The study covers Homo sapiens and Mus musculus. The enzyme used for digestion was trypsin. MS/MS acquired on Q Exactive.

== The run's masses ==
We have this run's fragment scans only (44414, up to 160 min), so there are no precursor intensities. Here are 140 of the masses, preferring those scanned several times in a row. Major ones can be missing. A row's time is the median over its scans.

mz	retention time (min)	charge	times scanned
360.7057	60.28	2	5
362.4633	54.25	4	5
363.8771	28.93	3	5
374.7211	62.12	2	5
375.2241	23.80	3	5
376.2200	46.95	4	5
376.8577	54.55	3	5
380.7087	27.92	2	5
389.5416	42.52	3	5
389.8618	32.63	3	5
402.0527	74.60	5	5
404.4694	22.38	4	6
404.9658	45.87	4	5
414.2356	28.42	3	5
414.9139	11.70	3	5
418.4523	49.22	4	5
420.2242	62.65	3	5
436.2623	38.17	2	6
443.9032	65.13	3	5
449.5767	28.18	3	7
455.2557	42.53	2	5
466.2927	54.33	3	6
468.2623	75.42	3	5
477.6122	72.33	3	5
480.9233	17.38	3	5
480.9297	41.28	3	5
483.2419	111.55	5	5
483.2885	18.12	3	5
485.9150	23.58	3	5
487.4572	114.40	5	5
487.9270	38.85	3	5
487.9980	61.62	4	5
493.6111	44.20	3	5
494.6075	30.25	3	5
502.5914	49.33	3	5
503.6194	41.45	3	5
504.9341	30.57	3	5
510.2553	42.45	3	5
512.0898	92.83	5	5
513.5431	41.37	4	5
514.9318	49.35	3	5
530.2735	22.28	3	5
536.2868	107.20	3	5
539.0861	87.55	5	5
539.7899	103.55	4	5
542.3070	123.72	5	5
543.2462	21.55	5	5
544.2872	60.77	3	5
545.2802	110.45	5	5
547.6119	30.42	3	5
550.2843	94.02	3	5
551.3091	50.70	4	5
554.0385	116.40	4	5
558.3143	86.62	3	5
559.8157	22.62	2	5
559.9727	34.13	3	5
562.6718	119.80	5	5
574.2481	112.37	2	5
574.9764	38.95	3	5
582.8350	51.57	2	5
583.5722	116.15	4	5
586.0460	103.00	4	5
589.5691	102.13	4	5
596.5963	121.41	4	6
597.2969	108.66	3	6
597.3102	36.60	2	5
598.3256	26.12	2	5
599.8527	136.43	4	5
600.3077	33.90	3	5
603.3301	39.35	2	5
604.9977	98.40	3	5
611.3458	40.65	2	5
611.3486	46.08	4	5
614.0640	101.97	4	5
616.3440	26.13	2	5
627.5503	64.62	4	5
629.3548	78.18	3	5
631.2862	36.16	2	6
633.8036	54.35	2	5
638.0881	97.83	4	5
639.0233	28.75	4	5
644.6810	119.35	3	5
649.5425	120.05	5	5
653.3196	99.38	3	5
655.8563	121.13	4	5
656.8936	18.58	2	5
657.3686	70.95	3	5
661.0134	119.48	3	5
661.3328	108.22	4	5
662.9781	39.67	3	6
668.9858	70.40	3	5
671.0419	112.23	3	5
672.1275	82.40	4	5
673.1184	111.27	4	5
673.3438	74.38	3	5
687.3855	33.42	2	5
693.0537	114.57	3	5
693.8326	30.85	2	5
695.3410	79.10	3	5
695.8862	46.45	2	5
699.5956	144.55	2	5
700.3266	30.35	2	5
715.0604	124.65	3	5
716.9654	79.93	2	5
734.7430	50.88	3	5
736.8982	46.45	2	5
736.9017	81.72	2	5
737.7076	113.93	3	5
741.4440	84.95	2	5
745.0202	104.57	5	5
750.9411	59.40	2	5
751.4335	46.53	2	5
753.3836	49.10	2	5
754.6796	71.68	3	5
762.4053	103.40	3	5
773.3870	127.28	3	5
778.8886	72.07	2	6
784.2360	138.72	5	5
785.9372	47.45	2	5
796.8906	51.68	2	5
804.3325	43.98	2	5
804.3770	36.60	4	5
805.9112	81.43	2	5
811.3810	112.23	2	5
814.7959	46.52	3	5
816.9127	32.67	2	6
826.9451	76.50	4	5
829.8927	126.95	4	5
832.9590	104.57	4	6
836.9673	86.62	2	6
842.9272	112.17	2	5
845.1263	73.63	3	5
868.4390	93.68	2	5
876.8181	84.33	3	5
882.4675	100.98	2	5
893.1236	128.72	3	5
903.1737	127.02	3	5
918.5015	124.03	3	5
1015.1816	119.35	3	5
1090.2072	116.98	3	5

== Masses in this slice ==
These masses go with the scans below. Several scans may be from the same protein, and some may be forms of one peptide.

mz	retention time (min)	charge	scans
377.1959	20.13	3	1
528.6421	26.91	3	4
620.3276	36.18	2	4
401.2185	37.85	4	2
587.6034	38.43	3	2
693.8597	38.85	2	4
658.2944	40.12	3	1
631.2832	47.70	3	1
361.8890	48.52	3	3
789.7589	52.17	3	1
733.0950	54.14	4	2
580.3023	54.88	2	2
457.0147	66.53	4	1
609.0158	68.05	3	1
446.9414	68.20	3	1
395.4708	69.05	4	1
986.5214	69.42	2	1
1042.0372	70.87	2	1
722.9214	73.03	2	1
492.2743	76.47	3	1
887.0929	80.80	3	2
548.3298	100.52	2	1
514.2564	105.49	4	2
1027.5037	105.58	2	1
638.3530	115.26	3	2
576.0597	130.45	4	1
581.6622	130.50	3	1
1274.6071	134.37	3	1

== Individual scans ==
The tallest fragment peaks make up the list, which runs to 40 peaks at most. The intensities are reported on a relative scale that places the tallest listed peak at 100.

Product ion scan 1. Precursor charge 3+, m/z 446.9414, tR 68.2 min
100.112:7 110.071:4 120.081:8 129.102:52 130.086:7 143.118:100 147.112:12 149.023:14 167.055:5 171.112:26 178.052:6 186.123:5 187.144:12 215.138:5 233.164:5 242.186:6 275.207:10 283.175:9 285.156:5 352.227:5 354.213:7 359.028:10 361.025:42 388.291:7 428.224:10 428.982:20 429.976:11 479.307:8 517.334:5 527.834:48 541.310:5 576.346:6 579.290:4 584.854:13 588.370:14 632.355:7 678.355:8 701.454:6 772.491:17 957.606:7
Assignments: y1 147.112, y2 275.207, y3 388.291, y4 517.334, y5 588.370, y6 701.454, y7 772.491, y9 957.606, y9++ 479.307, y10++ 527.834, y10+++ 352.227, y11++ 584.854, b2 171.112, b3 285.156, y1-H2O 129.102, y1-NH3 130.086, y11-NH3++ 576.346, a2 143.118, int GK 186.123, int IK 242.186, int PGK 283.175, int PGKA 354.213
First choice: GLNPGKAIAEIKK
Est. probability: 99%
Lower-ranked matches: -

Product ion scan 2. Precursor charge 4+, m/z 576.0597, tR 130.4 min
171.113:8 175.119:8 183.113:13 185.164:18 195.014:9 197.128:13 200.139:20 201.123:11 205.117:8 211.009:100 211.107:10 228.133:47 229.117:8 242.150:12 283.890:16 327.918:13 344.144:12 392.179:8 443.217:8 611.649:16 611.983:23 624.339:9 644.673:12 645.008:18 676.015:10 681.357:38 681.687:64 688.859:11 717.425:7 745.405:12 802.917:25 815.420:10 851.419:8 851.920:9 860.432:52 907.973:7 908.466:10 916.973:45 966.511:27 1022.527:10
Assignments: y2 205.117, y6 717.425, y10++ 624.339, y11++ 688.859, y12++ 745.405, y13++ 802.917, y14++ 860.432, y15++ 916.973, y15+++ 611.649, y16++ 966.511, y16+++ 644.673, b3 242.150, y14-H2O++ 851.419, y14-NH3++ 851.920, y15-H2O++ 907.973, b9-NH3 908.466, int LDD 344.144, y15+++ 13C 611.983, y16+++ 13C 645.008
First choice: AAVQVLDDIEKC(cam)LEKKQQSV
Est. probability: 99%
Lower-ranked matches: -

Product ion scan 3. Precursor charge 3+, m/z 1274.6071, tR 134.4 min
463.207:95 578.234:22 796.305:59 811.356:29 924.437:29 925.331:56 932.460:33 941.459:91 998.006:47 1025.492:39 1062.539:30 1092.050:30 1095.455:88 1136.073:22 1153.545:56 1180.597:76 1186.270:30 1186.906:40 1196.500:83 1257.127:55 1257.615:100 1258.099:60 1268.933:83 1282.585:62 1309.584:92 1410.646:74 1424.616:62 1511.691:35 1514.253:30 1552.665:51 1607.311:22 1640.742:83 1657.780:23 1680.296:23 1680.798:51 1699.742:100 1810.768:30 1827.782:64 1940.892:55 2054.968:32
Assignments: y3 463.207, y4 578.234, y6 796.305, y9 1095.455, y10 1196.500, y11 1309.584, y12 1424.616, y13 1552.665, y14 1699.742, y15 1827.782, y16 1940.892, b7 811.356, b8 924.437, b9 1025.492, b10 1153.545, b11 1282.585, b12 1410.646, b13 1511.691, b14 1640.742, b16++ 941.459, b17++ 998.006, b29++ 1680.296, y15-NH3 1810.768, b16-H2O++ 932.460, precursor-NH3+++ 1268.933, b29++ 13C 1680.798
First choice: (ac)-AAPEERDLTQEQTEKLLQFQDLTGIESMDQC(cam)R
Est. probability: 99%
Lower-ranked matches: -

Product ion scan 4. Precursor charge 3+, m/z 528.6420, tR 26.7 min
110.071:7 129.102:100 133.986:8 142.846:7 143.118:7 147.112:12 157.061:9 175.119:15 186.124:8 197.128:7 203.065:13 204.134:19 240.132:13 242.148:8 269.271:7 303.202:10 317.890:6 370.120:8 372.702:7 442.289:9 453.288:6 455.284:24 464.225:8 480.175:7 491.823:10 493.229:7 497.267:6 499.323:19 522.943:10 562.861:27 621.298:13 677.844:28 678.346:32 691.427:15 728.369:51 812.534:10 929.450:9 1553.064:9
Assignments: y1 147.112, y2 204.134, y3 303.202, y5 499.323, y8 812.534, y9++ 442.289, y10++ 491.823, y12++ 562.861, y14++ 691.427, b2 203.065, y1-H2O 129.102, y2-H2O 186.124, int AAV 242.148
First choice: SDEKAAVAGKKPVVGK
Est. probability: 99%
Lower-ranked matches: -

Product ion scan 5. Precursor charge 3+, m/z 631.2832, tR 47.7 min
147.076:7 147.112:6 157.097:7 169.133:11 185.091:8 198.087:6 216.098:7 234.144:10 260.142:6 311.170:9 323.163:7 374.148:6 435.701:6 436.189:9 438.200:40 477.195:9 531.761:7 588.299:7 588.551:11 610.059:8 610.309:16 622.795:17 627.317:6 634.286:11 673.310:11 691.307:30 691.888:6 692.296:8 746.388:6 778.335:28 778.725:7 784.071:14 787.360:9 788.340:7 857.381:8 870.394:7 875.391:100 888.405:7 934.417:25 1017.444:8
Assignments: y1 147.112, y3 436.189, y5 634.286, y6 691.307, y7 778.335, y8 875.391, y8++ 438.200, y14++ 788.340, b2 260.142, b4 477.195, b6 673.310, b7 787.360, b8 888.405, b9 1017.444, y8-H2O 857.381, b8-H2O 870.394, b8-H2O++ 435.701, int PS-CO 157.097, int PS 185.091, int NT-H2O 198.087, int NT 216.098, int PVN 311.170
First choice: MKGC(cam)PVNTEPSGPTC(cam)EK
Est. probability: 99%
Lower-ranked matches: -

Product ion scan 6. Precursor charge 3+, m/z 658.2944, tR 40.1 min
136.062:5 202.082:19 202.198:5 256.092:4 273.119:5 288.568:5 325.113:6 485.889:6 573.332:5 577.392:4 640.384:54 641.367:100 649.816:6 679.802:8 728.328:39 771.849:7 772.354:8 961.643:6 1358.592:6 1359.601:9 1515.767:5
Assignments: y12 1358.592, y12++ 679.802, y13++ 728.328, y14++ 771.849, b2 202.082, b3 273.119, b3-NH3 256.092, y14++ 13C 772.354, y12 13C 1359.601
First choice: SNASASPPSGC(cam)PMHEGKMK
Est. probability: 90%
Lower-ranked matches: -

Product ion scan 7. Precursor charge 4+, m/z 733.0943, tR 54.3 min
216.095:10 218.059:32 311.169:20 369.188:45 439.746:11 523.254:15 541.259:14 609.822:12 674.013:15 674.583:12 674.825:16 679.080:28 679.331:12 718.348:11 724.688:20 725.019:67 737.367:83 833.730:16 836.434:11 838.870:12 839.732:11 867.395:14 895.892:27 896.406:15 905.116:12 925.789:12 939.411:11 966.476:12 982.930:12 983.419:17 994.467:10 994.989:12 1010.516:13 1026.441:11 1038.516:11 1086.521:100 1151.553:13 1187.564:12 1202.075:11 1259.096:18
Assignments: y6 737.367, y6++ 369.188, y7 836.434, y9 1086.521, y10 1187.564, y17++ 994.467, y19+++ 724.688, b2 218.059, int PVN 311.169, int PVNTE 541.259
First choice: GC(cam)PVNTEPSGPTC(cam)EKKTYSVPAHQER
Est. probability: 90%
Lower-ranked matches: -

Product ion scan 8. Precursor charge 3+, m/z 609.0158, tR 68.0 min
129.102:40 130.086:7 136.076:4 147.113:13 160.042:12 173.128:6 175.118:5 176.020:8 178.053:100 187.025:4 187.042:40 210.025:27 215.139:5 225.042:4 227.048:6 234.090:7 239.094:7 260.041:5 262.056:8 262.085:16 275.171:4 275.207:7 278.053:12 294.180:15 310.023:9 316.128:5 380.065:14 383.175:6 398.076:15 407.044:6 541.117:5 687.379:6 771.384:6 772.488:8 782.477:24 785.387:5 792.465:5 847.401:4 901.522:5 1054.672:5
Against scan 1, the neutral mass is about 486.22 Da heavier. Shared peaks include that scan's y1, y2 and y7. Shifted by that mass: that scan's b3 to 771.384 (b7 here).
Assignments: y1 147.113, y2 275.207, y7 772.488, y10 1054.672, y15++ 782.477, b2 262.085, b7 771.384, y1-H2O 129.102, y1-NH3 130.086, a2 234.090
First choice: TC(cam)PKGLNPGKAIAEIKK
Est. probability: 90%
Lower-ranked matches: -

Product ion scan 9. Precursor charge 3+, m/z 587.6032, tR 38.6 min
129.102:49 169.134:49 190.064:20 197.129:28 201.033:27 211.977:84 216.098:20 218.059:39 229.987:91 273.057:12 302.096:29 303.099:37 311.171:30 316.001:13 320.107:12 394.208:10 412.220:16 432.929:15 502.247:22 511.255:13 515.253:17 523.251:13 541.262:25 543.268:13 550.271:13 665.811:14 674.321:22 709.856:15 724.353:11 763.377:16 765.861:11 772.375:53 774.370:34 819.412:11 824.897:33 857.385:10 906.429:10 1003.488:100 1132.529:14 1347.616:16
Assignments: y7 819.412, y8 906.429, y9 1003.488, y9++ 502.247, y10 1132.529, y12 1347.616, y12++ 674.321, y14++ 772.375, y14+++ 515.253, b2 218.059, y1-H2O 129.102, y14-H2O++ 763.377, a2 190.064, int PVN 311.171, int PVNT 412.220, int PVNTE 541.262
First choice: GC(cam)PVNTEPSGPTC(cam)EKK
Est. probability: 90%
Lower-ranked matches: -

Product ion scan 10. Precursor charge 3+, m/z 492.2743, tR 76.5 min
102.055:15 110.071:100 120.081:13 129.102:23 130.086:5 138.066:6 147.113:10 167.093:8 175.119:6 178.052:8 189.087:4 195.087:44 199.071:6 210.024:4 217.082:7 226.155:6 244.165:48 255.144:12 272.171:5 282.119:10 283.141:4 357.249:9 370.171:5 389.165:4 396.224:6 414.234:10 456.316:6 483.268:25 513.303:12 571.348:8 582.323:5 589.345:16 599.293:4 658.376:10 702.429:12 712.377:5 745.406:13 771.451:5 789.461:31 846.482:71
Assignments: y1 175.119, y2 272.171, b5 571.348, b6 658.376, b7 771.451, y2-NH3 255.144, imm H 110.071
First choice: (ac)-TSVKLSIHHGTPR
Est. probability: 35%
Lower-ranked matches: TFQKVPDQKGTPK picked at isotope +1 25%; TSVK(ac)LSIHHGTPR 10%
Likely interfering peptide: HGSLGFLPR, charge 2, m/z 492.28; its peaks: b2 195.087, b3 282.119, y5 589.345, b6 599.293, y6 702.429, b7 712.377, y7 789.461, y8 846.482

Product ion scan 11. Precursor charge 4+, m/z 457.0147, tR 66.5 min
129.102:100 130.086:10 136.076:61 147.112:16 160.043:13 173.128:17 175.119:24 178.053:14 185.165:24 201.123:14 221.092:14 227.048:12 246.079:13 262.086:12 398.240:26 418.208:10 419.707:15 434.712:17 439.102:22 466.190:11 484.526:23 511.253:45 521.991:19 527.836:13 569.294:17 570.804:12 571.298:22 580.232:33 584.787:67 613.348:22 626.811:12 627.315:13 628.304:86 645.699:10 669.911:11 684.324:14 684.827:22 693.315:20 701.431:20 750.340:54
Assignments: y1 147.112, y10++ 527.836, y13++ 669.911, y15+++ 521.991, b2 262.086, y1-H2O 129.102, y1-NH3 130.086
First choice: TC(cam)PKGLNPGKAIAEIKK
Est. probability: 90%
Lower-ranked matches: -

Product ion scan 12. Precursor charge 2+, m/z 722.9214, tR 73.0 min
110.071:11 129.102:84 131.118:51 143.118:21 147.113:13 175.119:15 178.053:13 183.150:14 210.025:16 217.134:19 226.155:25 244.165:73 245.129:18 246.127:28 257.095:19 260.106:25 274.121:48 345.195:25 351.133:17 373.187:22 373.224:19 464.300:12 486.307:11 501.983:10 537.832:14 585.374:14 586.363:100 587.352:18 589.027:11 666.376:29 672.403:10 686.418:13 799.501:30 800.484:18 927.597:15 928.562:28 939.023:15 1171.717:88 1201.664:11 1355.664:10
Assignments: y1 147.113, y2 244.165, y5 587.352, y6 686.418, y7 799.501, y8 927.597, y8++ 464.300, y9++ 537.832, y10 1171.717, y10++ 586.363, y11++ 666.376, b2 274.121, b10 1201.664, y1-H2O 129.102, y2-H2O 226.155, a2 246.127, int PF-CO 217.134, int PF 245.129, int PFK 373.224, int PFKL 486.307, int PFKLV 585.374, int PFKLVS 672.403
First choice: LC(cam)PFKLVSQKPK
Est. probability: 99%
Lower-ranked matches: -

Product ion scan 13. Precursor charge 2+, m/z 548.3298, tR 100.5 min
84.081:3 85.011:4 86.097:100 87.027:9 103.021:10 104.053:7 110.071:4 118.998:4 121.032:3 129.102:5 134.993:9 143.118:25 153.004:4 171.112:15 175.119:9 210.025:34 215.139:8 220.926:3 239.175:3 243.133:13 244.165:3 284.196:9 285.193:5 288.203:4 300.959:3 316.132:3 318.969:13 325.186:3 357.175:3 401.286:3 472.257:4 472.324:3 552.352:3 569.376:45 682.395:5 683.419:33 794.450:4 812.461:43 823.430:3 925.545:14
Assignments: y1 175.119, y2 288.203, y3 401.286, y4 472.324, y5 569.376, y5++ 285.193, y6 683.419, y7 812.461, y8 925.545, b2 171.112, b3 284.196, y5-NH3 552.352, y7-H2O 794.450, a2 143.118, int IE-CO 215.139, int IE 243.133, int IEN 357.175, imm L/I 86.097
First choice: GLIENPALLR
Est. probability: 99%
Lower-ranked matches: -

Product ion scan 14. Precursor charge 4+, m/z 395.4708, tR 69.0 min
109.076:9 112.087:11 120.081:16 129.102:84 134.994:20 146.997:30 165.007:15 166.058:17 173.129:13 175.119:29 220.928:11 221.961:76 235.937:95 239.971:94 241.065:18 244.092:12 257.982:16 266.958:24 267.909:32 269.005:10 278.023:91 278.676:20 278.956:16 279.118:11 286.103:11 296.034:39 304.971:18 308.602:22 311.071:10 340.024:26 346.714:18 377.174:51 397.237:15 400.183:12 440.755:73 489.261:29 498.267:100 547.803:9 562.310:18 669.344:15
Assignments: y1 175.119, y5++ 346.714, y6++ 397.237, y7++ 440.755, y8++ 498.267, y9++ 547.803, y11++ 669.344, y12+++ 489.261, y4-NH3 562.310, imm R-NH3 112.087, imm F 120.081
First choice: IKNEVDSTLTFRR
Est. probability: 99%
Lower-ranked matches: -

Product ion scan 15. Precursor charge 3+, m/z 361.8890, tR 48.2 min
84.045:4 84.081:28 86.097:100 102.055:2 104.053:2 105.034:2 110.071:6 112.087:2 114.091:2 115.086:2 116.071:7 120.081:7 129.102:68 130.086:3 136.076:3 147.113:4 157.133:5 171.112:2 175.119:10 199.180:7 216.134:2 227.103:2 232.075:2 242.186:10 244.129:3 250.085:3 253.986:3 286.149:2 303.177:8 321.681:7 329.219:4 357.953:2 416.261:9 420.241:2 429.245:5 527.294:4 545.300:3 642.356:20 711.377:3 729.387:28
Assignments: y1 175.119, y2 303.177, y3 416.261, y4 545.300, y5 642.356, y5++ 321.681, y6 729.387, y7++ 429.245, y2-NH3 286.149, y4-H2O 527.294, y6-H2O 711.377, y7-H2O++ 420.241, a2 199.180, int KS 216.134, int PE 227.103, int LK 242.186, int LKS 329.219, imm E-H2O 84.045, imm K-NH3 84.081, imm L/I 86.097, imm E 102.055, imm R-NH3 112.087
First choice: ILKSPEIQR
Est. probability: 99%
Lower-ranked matches: -

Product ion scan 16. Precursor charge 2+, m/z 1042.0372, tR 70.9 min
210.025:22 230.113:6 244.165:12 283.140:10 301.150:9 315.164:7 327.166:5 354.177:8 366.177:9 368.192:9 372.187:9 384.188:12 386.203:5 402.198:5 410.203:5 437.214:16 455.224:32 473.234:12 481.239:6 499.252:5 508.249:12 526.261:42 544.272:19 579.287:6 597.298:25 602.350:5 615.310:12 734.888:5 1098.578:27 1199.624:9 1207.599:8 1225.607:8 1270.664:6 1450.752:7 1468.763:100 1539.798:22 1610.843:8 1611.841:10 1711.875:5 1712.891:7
Assignments: y2 244.165, y6 602.350, y11 1098.578, y12 1199.624, y13 1270.664, y15 1468.763, y15++ 734.888, y16 1539.798, y17 1610.843, y18 1711.875, b3 230.113, b4 301.150, b5 372.187, b6 473.234, b7 544.272, b8 615.310, y15-H2O 1450.752, b4-H2O 283.140, b5-H2O 354.177, b6-H2O 455.224, b7-H2O 526.261, b8-H2O 597.298, int AATA 315.164, int PAAQ 368.192, y17 13C 1611.841, y18 13C 1712.891
First choice: AASAATAAPTATPAAQESGTIPK
Est. probability: 99%
Lower-ranked matches: -

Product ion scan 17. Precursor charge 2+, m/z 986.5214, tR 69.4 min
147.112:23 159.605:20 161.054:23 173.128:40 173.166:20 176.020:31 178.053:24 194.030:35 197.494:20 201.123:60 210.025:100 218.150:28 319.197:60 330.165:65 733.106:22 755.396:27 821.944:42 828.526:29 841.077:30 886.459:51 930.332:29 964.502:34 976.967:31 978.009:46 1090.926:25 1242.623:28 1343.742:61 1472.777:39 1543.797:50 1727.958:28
Assignments: y1 147.112, y2 218.150, y3 319.197, y13 1343.742, y14 1472.777, y15 1543.797, y16++ 821.944, y17++ 886.459, b2 201.123, b3 330.165, b12 1242.623, a2 173.128, precursor-NH3++ 978.009
First choice: TVEVAEGEAVRTPQSVTAK
Est. probability: 99%
Lower-ranked matches: -

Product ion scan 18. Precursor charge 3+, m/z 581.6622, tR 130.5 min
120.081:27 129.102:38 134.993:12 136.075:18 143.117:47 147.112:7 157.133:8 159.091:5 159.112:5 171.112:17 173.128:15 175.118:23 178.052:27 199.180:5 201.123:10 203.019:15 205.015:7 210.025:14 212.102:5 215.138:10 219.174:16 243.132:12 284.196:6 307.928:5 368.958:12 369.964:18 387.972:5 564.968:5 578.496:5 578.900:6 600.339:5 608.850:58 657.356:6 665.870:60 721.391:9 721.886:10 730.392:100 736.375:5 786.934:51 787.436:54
Relative to scan 13, this peptide measures about 647.32 Da heavier. Recurring here: that scan's b2, b3 and y1. Moved by the same mass, divided by the ion's charge: scan 13's y5++ to 608.850 (y10++ here).
Assignments: y1 175.118, y10++ 608.850, y11++ 665.870, y12++ 730.392, y13++ 786.934, b2 171.112, b3 284.196, y10-NH3++ 600.339, y11-NH3++ 657.356, y12-H2O++ 721.391, a2 143.117, int NP 212.102, int IE-CO 215.138, int IE 243.132, imm Y 136.075, imm W 159.091, y12-H2O++ 13C 721.886, y13++ 13C 787.436
First choice: GLIENPALLRWAYAR
Est. probability: 90%
Lower-ranked matches: -

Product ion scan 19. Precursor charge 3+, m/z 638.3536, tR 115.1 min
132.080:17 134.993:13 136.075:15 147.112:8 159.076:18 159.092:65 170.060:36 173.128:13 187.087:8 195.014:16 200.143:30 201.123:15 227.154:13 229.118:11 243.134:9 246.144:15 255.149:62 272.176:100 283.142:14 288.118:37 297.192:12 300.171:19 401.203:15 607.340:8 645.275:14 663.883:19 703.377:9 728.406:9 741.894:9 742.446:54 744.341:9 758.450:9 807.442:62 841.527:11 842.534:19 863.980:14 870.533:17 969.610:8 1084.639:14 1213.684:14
Assignments: y2 246.144, y7 742.446, y8 870.533, y9 969.610, y10 1084.639, y11 1213.684, y11++ 607.340, y12++ 663.883, y13++ 728.406, y15++ 807.442, y16++ 863.980, b2 300.171, y2-NH3 229.118, a2 272.176, int SA 159.076, int LS-CO 173.128, int LS 201.123, int EI 243.134, int SAE 288.118, int KPA 297.192, int LSAE 401.203, imm W 159.092
First choice: WLSAEIEDVKPAKTVNI
Est. probability: 99%
Lower-ranked matches: -

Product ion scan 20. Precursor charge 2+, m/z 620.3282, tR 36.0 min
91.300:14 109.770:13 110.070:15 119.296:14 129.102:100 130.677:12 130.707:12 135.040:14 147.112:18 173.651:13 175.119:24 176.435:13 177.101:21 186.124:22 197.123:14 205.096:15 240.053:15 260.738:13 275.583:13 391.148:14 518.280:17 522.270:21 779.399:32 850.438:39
Assignments: y1 175.119, y4 522.270, y6 779.399, y7 850.438, y9++ 518.280, b2 205.096, a2 177.101
First choice: FGGKAKEYSPR
Est. probability: 99%
Lower-ranked matches: -

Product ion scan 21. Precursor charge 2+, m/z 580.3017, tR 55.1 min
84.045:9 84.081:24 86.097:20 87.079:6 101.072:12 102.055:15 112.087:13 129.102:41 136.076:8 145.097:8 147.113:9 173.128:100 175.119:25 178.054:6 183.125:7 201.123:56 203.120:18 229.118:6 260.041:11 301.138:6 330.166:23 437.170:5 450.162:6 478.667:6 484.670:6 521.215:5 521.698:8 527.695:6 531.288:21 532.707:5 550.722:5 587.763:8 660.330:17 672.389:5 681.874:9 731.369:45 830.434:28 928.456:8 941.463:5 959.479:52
Against scan 17, this peptide measures about 812.44 Da lighter. The peaks in common include scan 17's b2 and b3. Shifted by that mass: that scan's y14 to 660.330 (y6 here), y15 to 731.369 (y7 here).
Assignments: y1 175.119, y5 531.288, y6 660.330, y7 731.369, y8 830.434, y9 959.479, b2 201.123, b3 330.166, y9-H2O 941.463, a2 173.128, int VE 229.118, imm E-H2O 84.045, imm E 102.055, imm R-NH3 112.087
First choice: TVEVAEGEAVR
Est. probability: 99%
Lower-ranked matches: -

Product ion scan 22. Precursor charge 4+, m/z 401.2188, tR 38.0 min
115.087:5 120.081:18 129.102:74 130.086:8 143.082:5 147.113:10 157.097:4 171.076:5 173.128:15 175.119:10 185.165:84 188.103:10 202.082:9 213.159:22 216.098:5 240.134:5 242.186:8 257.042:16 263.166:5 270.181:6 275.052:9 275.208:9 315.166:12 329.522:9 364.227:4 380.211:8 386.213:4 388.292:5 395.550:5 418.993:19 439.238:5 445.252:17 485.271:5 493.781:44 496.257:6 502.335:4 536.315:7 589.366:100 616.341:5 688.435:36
Assignments: y1 147.113, y2 275.208, y3 388.292, y4 502.335, y5 589.366, y6 688.435, y1-H2O 129.102, y1-NH3 130.086, int SNI 315.166
First choice: TQQQVEAEVSNIKK
Est. probability: 90%
Lower-ranked matches: -

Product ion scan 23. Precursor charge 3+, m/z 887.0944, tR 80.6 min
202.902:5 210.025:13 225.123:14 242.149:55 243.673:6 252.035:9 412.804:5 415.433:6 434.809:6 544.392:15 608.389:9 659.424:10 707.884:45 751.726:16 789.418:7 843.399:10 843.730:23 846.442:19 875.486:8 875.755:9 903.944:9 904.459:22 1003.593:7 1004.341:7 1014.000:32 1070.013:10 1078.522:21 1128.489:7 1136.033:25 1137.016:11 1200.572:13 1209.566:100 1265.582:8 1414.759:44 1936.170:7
Assignments: y4 544.392, y5 659.424, y7 875.486, y8 1003.593, y12 1414.759, y12++ 707.884, y13++ 789.418, y14++ 846.442, y15++ 903.944, y17++ 1014.000, y18++ 1078.522, y19++ 1136.033, y20++ 1209.566, b2 242.149, y18-NH3++ 1070.013, y20-H2O++ 1200.572, b2-NH3 225.123
First choice: IQFDEGYDNYPGQEKTDDLKKR
Est. probability: 99%
Lower-ranked matches: -

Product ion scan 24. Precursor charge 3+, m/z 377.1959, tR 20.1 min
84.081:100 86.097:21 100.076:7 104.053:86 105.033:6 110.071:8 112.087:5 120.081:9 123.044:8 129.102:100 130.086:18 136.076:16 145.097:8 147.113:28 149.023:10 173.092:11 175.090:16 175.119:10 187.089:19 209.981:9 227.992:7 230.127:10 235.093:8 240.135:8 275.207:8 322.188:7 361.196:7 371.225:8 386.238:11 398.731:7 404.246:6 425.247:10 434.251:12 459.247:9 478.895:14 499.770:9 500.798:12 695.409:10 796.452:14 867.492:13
Assignments: y1 147.113, y2 275.207, y3 404.246, y5 695.409, y6 796.452, y6++ 398.731, y7 867.492, y7++ 434.251, y8++ 499.770, y1-H2O 129.102, y1-NH3 130.086, y3-H2O 386.238, y7-H2O++ 425.247, a2 235.093, imm K-NH3 84.081, imm M 104.053, imm Y 136.076
First choice: MMATYKEKK
Est. probability: 99%
Lower-ranked matches: -

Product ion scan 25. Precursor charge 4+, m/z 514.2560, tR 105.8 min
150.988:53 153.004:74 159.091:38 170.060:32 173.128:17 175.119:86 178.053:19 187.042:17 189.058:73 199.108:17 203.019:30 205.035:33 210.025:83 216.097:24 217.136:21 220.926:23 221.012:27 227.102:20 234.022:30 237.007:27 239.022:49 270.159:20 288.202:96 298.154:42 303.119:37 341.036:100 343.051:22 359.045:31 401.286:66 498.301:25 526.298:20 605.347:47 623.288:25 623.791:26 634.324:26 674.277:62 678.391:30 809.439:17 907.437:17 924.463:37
Assignments: y1 175.119, y2 288.202, y3 401.286, y5 678.391, y6 809.439, y7 924.463, y10++ 634.324, b5 674.277, b10++ 623.288, y4-NH3 498.301, y7-NH3 907.437, b2-NH3 298.154, imm W 159.091, b10++ 13C 623.791
First choice: WKDEDISQKDMYNIIR
Est. probability: 99%
Lower-ranked matches: -

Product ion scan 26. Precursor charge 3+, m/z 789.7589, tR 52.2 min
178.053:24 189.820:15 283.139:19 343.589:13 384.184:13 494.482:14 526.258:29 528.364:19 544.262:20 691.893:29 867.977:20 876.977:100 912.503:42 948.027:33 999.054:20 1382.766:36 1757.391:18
Compared with scan 16, the neutral mass is about 284.20 Da heavier. Shared peaks include that scan's b7. Shifted by that mass, divided by the ion's charge: scan 16's y2 to 528.364 (y4 here), y11 to 1382.766 (y13 here), y15++ to 876.977 (y17++ here).
Assignments: y4 528.364, y13 1382.766, y13++ 691.893, y17++ 876.977, y18++ 912.503, y19++ 948.027, b7 544.262, y17-H2O++ 867.977, b4-H2O 283.139, b7-H2O 526.258
First choice: AASAATAAPTATPAAQESGTIPKKR
Est. probability: 60%
Lower-ranked matches: -

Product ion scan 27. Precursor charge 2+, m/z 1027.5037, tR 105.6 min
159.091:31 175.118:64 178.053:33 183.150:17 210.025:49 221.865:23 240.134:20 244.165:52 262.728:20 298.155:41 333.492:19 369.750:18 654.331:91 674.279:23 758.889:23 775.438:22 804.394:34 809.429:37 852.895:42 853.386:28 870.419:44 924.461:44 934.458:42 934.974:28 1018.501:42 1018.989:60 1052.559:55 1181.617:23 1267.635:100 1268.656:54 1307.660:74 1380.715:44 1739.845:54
Same neutral mass as scan 25, at another charge and at about the same time. The peaks in common include scan 25's b5, y1, y6 and y7.
Assignments: y1 175.118, y6 809.429, y7 924.461, y8 1052.559, y10 1267.635, y11 1380.715, y14 1739.845, y14++ 870.419, y15++ 934.458, b5 674.279, y13-NH3++ 804.394, b2-NH3 298.155, precursor-H2O++ 1018.501, precursor-NH3++ 1018.989, imm W 159.091
First choice: WKDEDISQKDMYNIIR
Est. probability: 99%
Lower-ranked matches: -

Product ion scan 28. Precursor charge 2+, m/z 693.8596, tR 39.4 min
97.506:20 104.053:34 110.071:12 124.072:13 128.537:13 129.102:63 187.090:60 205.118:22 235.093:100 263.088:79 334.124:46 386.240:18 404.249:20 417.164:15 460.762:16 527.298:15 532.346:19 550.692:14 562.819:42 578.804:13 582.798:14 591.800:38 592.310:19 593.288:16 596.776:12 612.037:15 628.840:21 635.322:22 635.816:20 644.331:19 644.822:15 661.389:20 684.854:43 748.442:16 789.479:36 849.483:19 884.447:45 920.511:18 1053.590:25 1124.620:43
Against scan 24, the neutral mass is about 257.14 Da heavier. Moved by the same mass, divided by the ion's charge: that scan's y1 to 404.249 (y4 here), y2 to 532.346 (y5 here), y3 to 661.389 (y6 here), y6 to 1053.590 (y9 here), y6++ to 527.298 (y9++ here).
Assignments: y2 205.118, y4 404.249, y5 532.346, y6 661.389, y7 789.479, y9 1053.590, y9++ 527.298, y10 1124.620, y10++ 562.819, b2 263.088, b3 334.124, b10++ 591.800, b11++ 635.322, y4-H2O 386.240, b4-H2O 417.164, b10-H2O++ 582.798, a2 235.093, precursor-H2O++ 684.854, imm M 104.053
First choice: MMATYKEKKASV
Est. probability: 99%
Lower-ranked matches: -

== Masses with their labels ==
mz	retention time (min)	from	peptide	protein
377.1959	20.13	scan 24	MMATYKEKK	SDHB
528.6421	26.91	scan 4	SDEKAAVAGKKPVVGK	RPL4
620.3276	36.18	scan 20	FGGKAKEYSPR	HCCS
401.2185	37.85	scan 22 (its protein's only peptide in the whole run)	TQQQVEAEVSNIKK	Cops7b (rests on one peptide)
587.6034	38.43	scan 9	GC(cam)PVNTEPSGPTC(cam)EKK	HCCS
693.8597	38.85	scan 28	MMATYKEKKASV	SDHB
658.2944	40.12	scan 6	SNASASPPSGC(cam)PMHEGKMK	HCCS
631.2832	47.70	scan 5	MKGC(cam)PVNTEPSGPTC(cam)EK	HCCS
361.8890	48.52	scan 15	ILKSPEIQR	RPL4
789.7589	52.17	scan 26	AASAATAAPTATPAAQESGTIPKKR (uncertain)	AGPS, if the peptide is right
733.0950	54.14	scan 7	GC(cam)PVNTEPSGPTC(cam)EKKTYSVPAHQER	HCCS
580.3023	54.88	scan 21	TVEVAEGEAVR	MTDH
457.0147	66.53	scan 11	TC(cam)PKGLNPGKAIAEIKK	SDHB
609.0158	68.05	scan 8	TC(cam)PKGLNPGKAIAEIKK	SDHB
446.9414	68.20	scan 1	GLNPGKAIAEIKK	SDHB
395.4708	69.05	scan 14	IKNEVDSTLTFRR	SDHB
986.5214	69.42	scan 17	TVEVAEGEAVRTPQSVTAK	MTDH
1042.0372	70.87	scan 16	AASAATAAPTATPAAQESGTIPK	AGPS
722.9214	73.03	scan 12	LC(cam)PFKLVSQKPK	PRKCSH
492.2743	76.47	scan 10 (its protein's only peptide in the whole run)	(ac)-TSVKLSIHHGTPR (only a guess)	Vmn2r12, if the peptide is right (rests on one peptide)
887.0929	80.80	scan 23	IQFDEGYDNYPGQEKTDDLKKR	MRPS31
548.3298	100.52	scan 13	GLIENPALLR	NDUFB4
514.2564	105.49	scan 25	WKDEDISQKDMYNIIR	HCCS
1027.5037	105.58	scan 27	WKDEDISQKDMYNIIR	HCCS
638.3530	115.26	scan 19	WLSAEIEDVKPAKTVNI	NDUFA9
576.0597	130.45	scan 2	AAVQVLDDIEKC(cam)LEKKQQSV	MMUT
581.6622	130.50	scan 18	GLIENPALLRWAYAR	NDUFB4
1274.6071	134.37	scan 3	(ac)-AAPEERDLTQEQTEKLLQFQDLTGIESMDQC(cam)R	FAF2

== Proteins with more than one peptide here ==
- Scans 1, 8, 11, 14, 24 and 28: 5 peptides of Succinate dehydrogenase [ubiquinone] iron-sulfur subunit, mitochondrial (SDHB, P21912). These scans cover residues 79-91 and 252-280 of its 280 residues.
- Scans 4 and 15: 2 peptides of Large ribosomal subunit protein uL4 (RPL4, P36578). These scans cover residues 292-300 and 365-380 of its 427 residues.
- Scans 5, 6, 7, 9, 20, 25 and 27: 6 peptides of Holocytochrome c-type synthase (HCCS, P53701). These scans cover residues 15-59, 137-152 and 185-195 of its 268 residues.
- Scans 13 and 18: 2 peptides of NADH dehydrogenase [ubiquinone] 1 beta subcomplex subunit 4 (NDUFB4, O95168). These scans cover residues 58-72 of its 129 residues.
- Scans 17 and 21: 2 peptides of Protein LYRIC (MTDH, Q86UE4). These scans cover residues 132-150 of its 582 residues.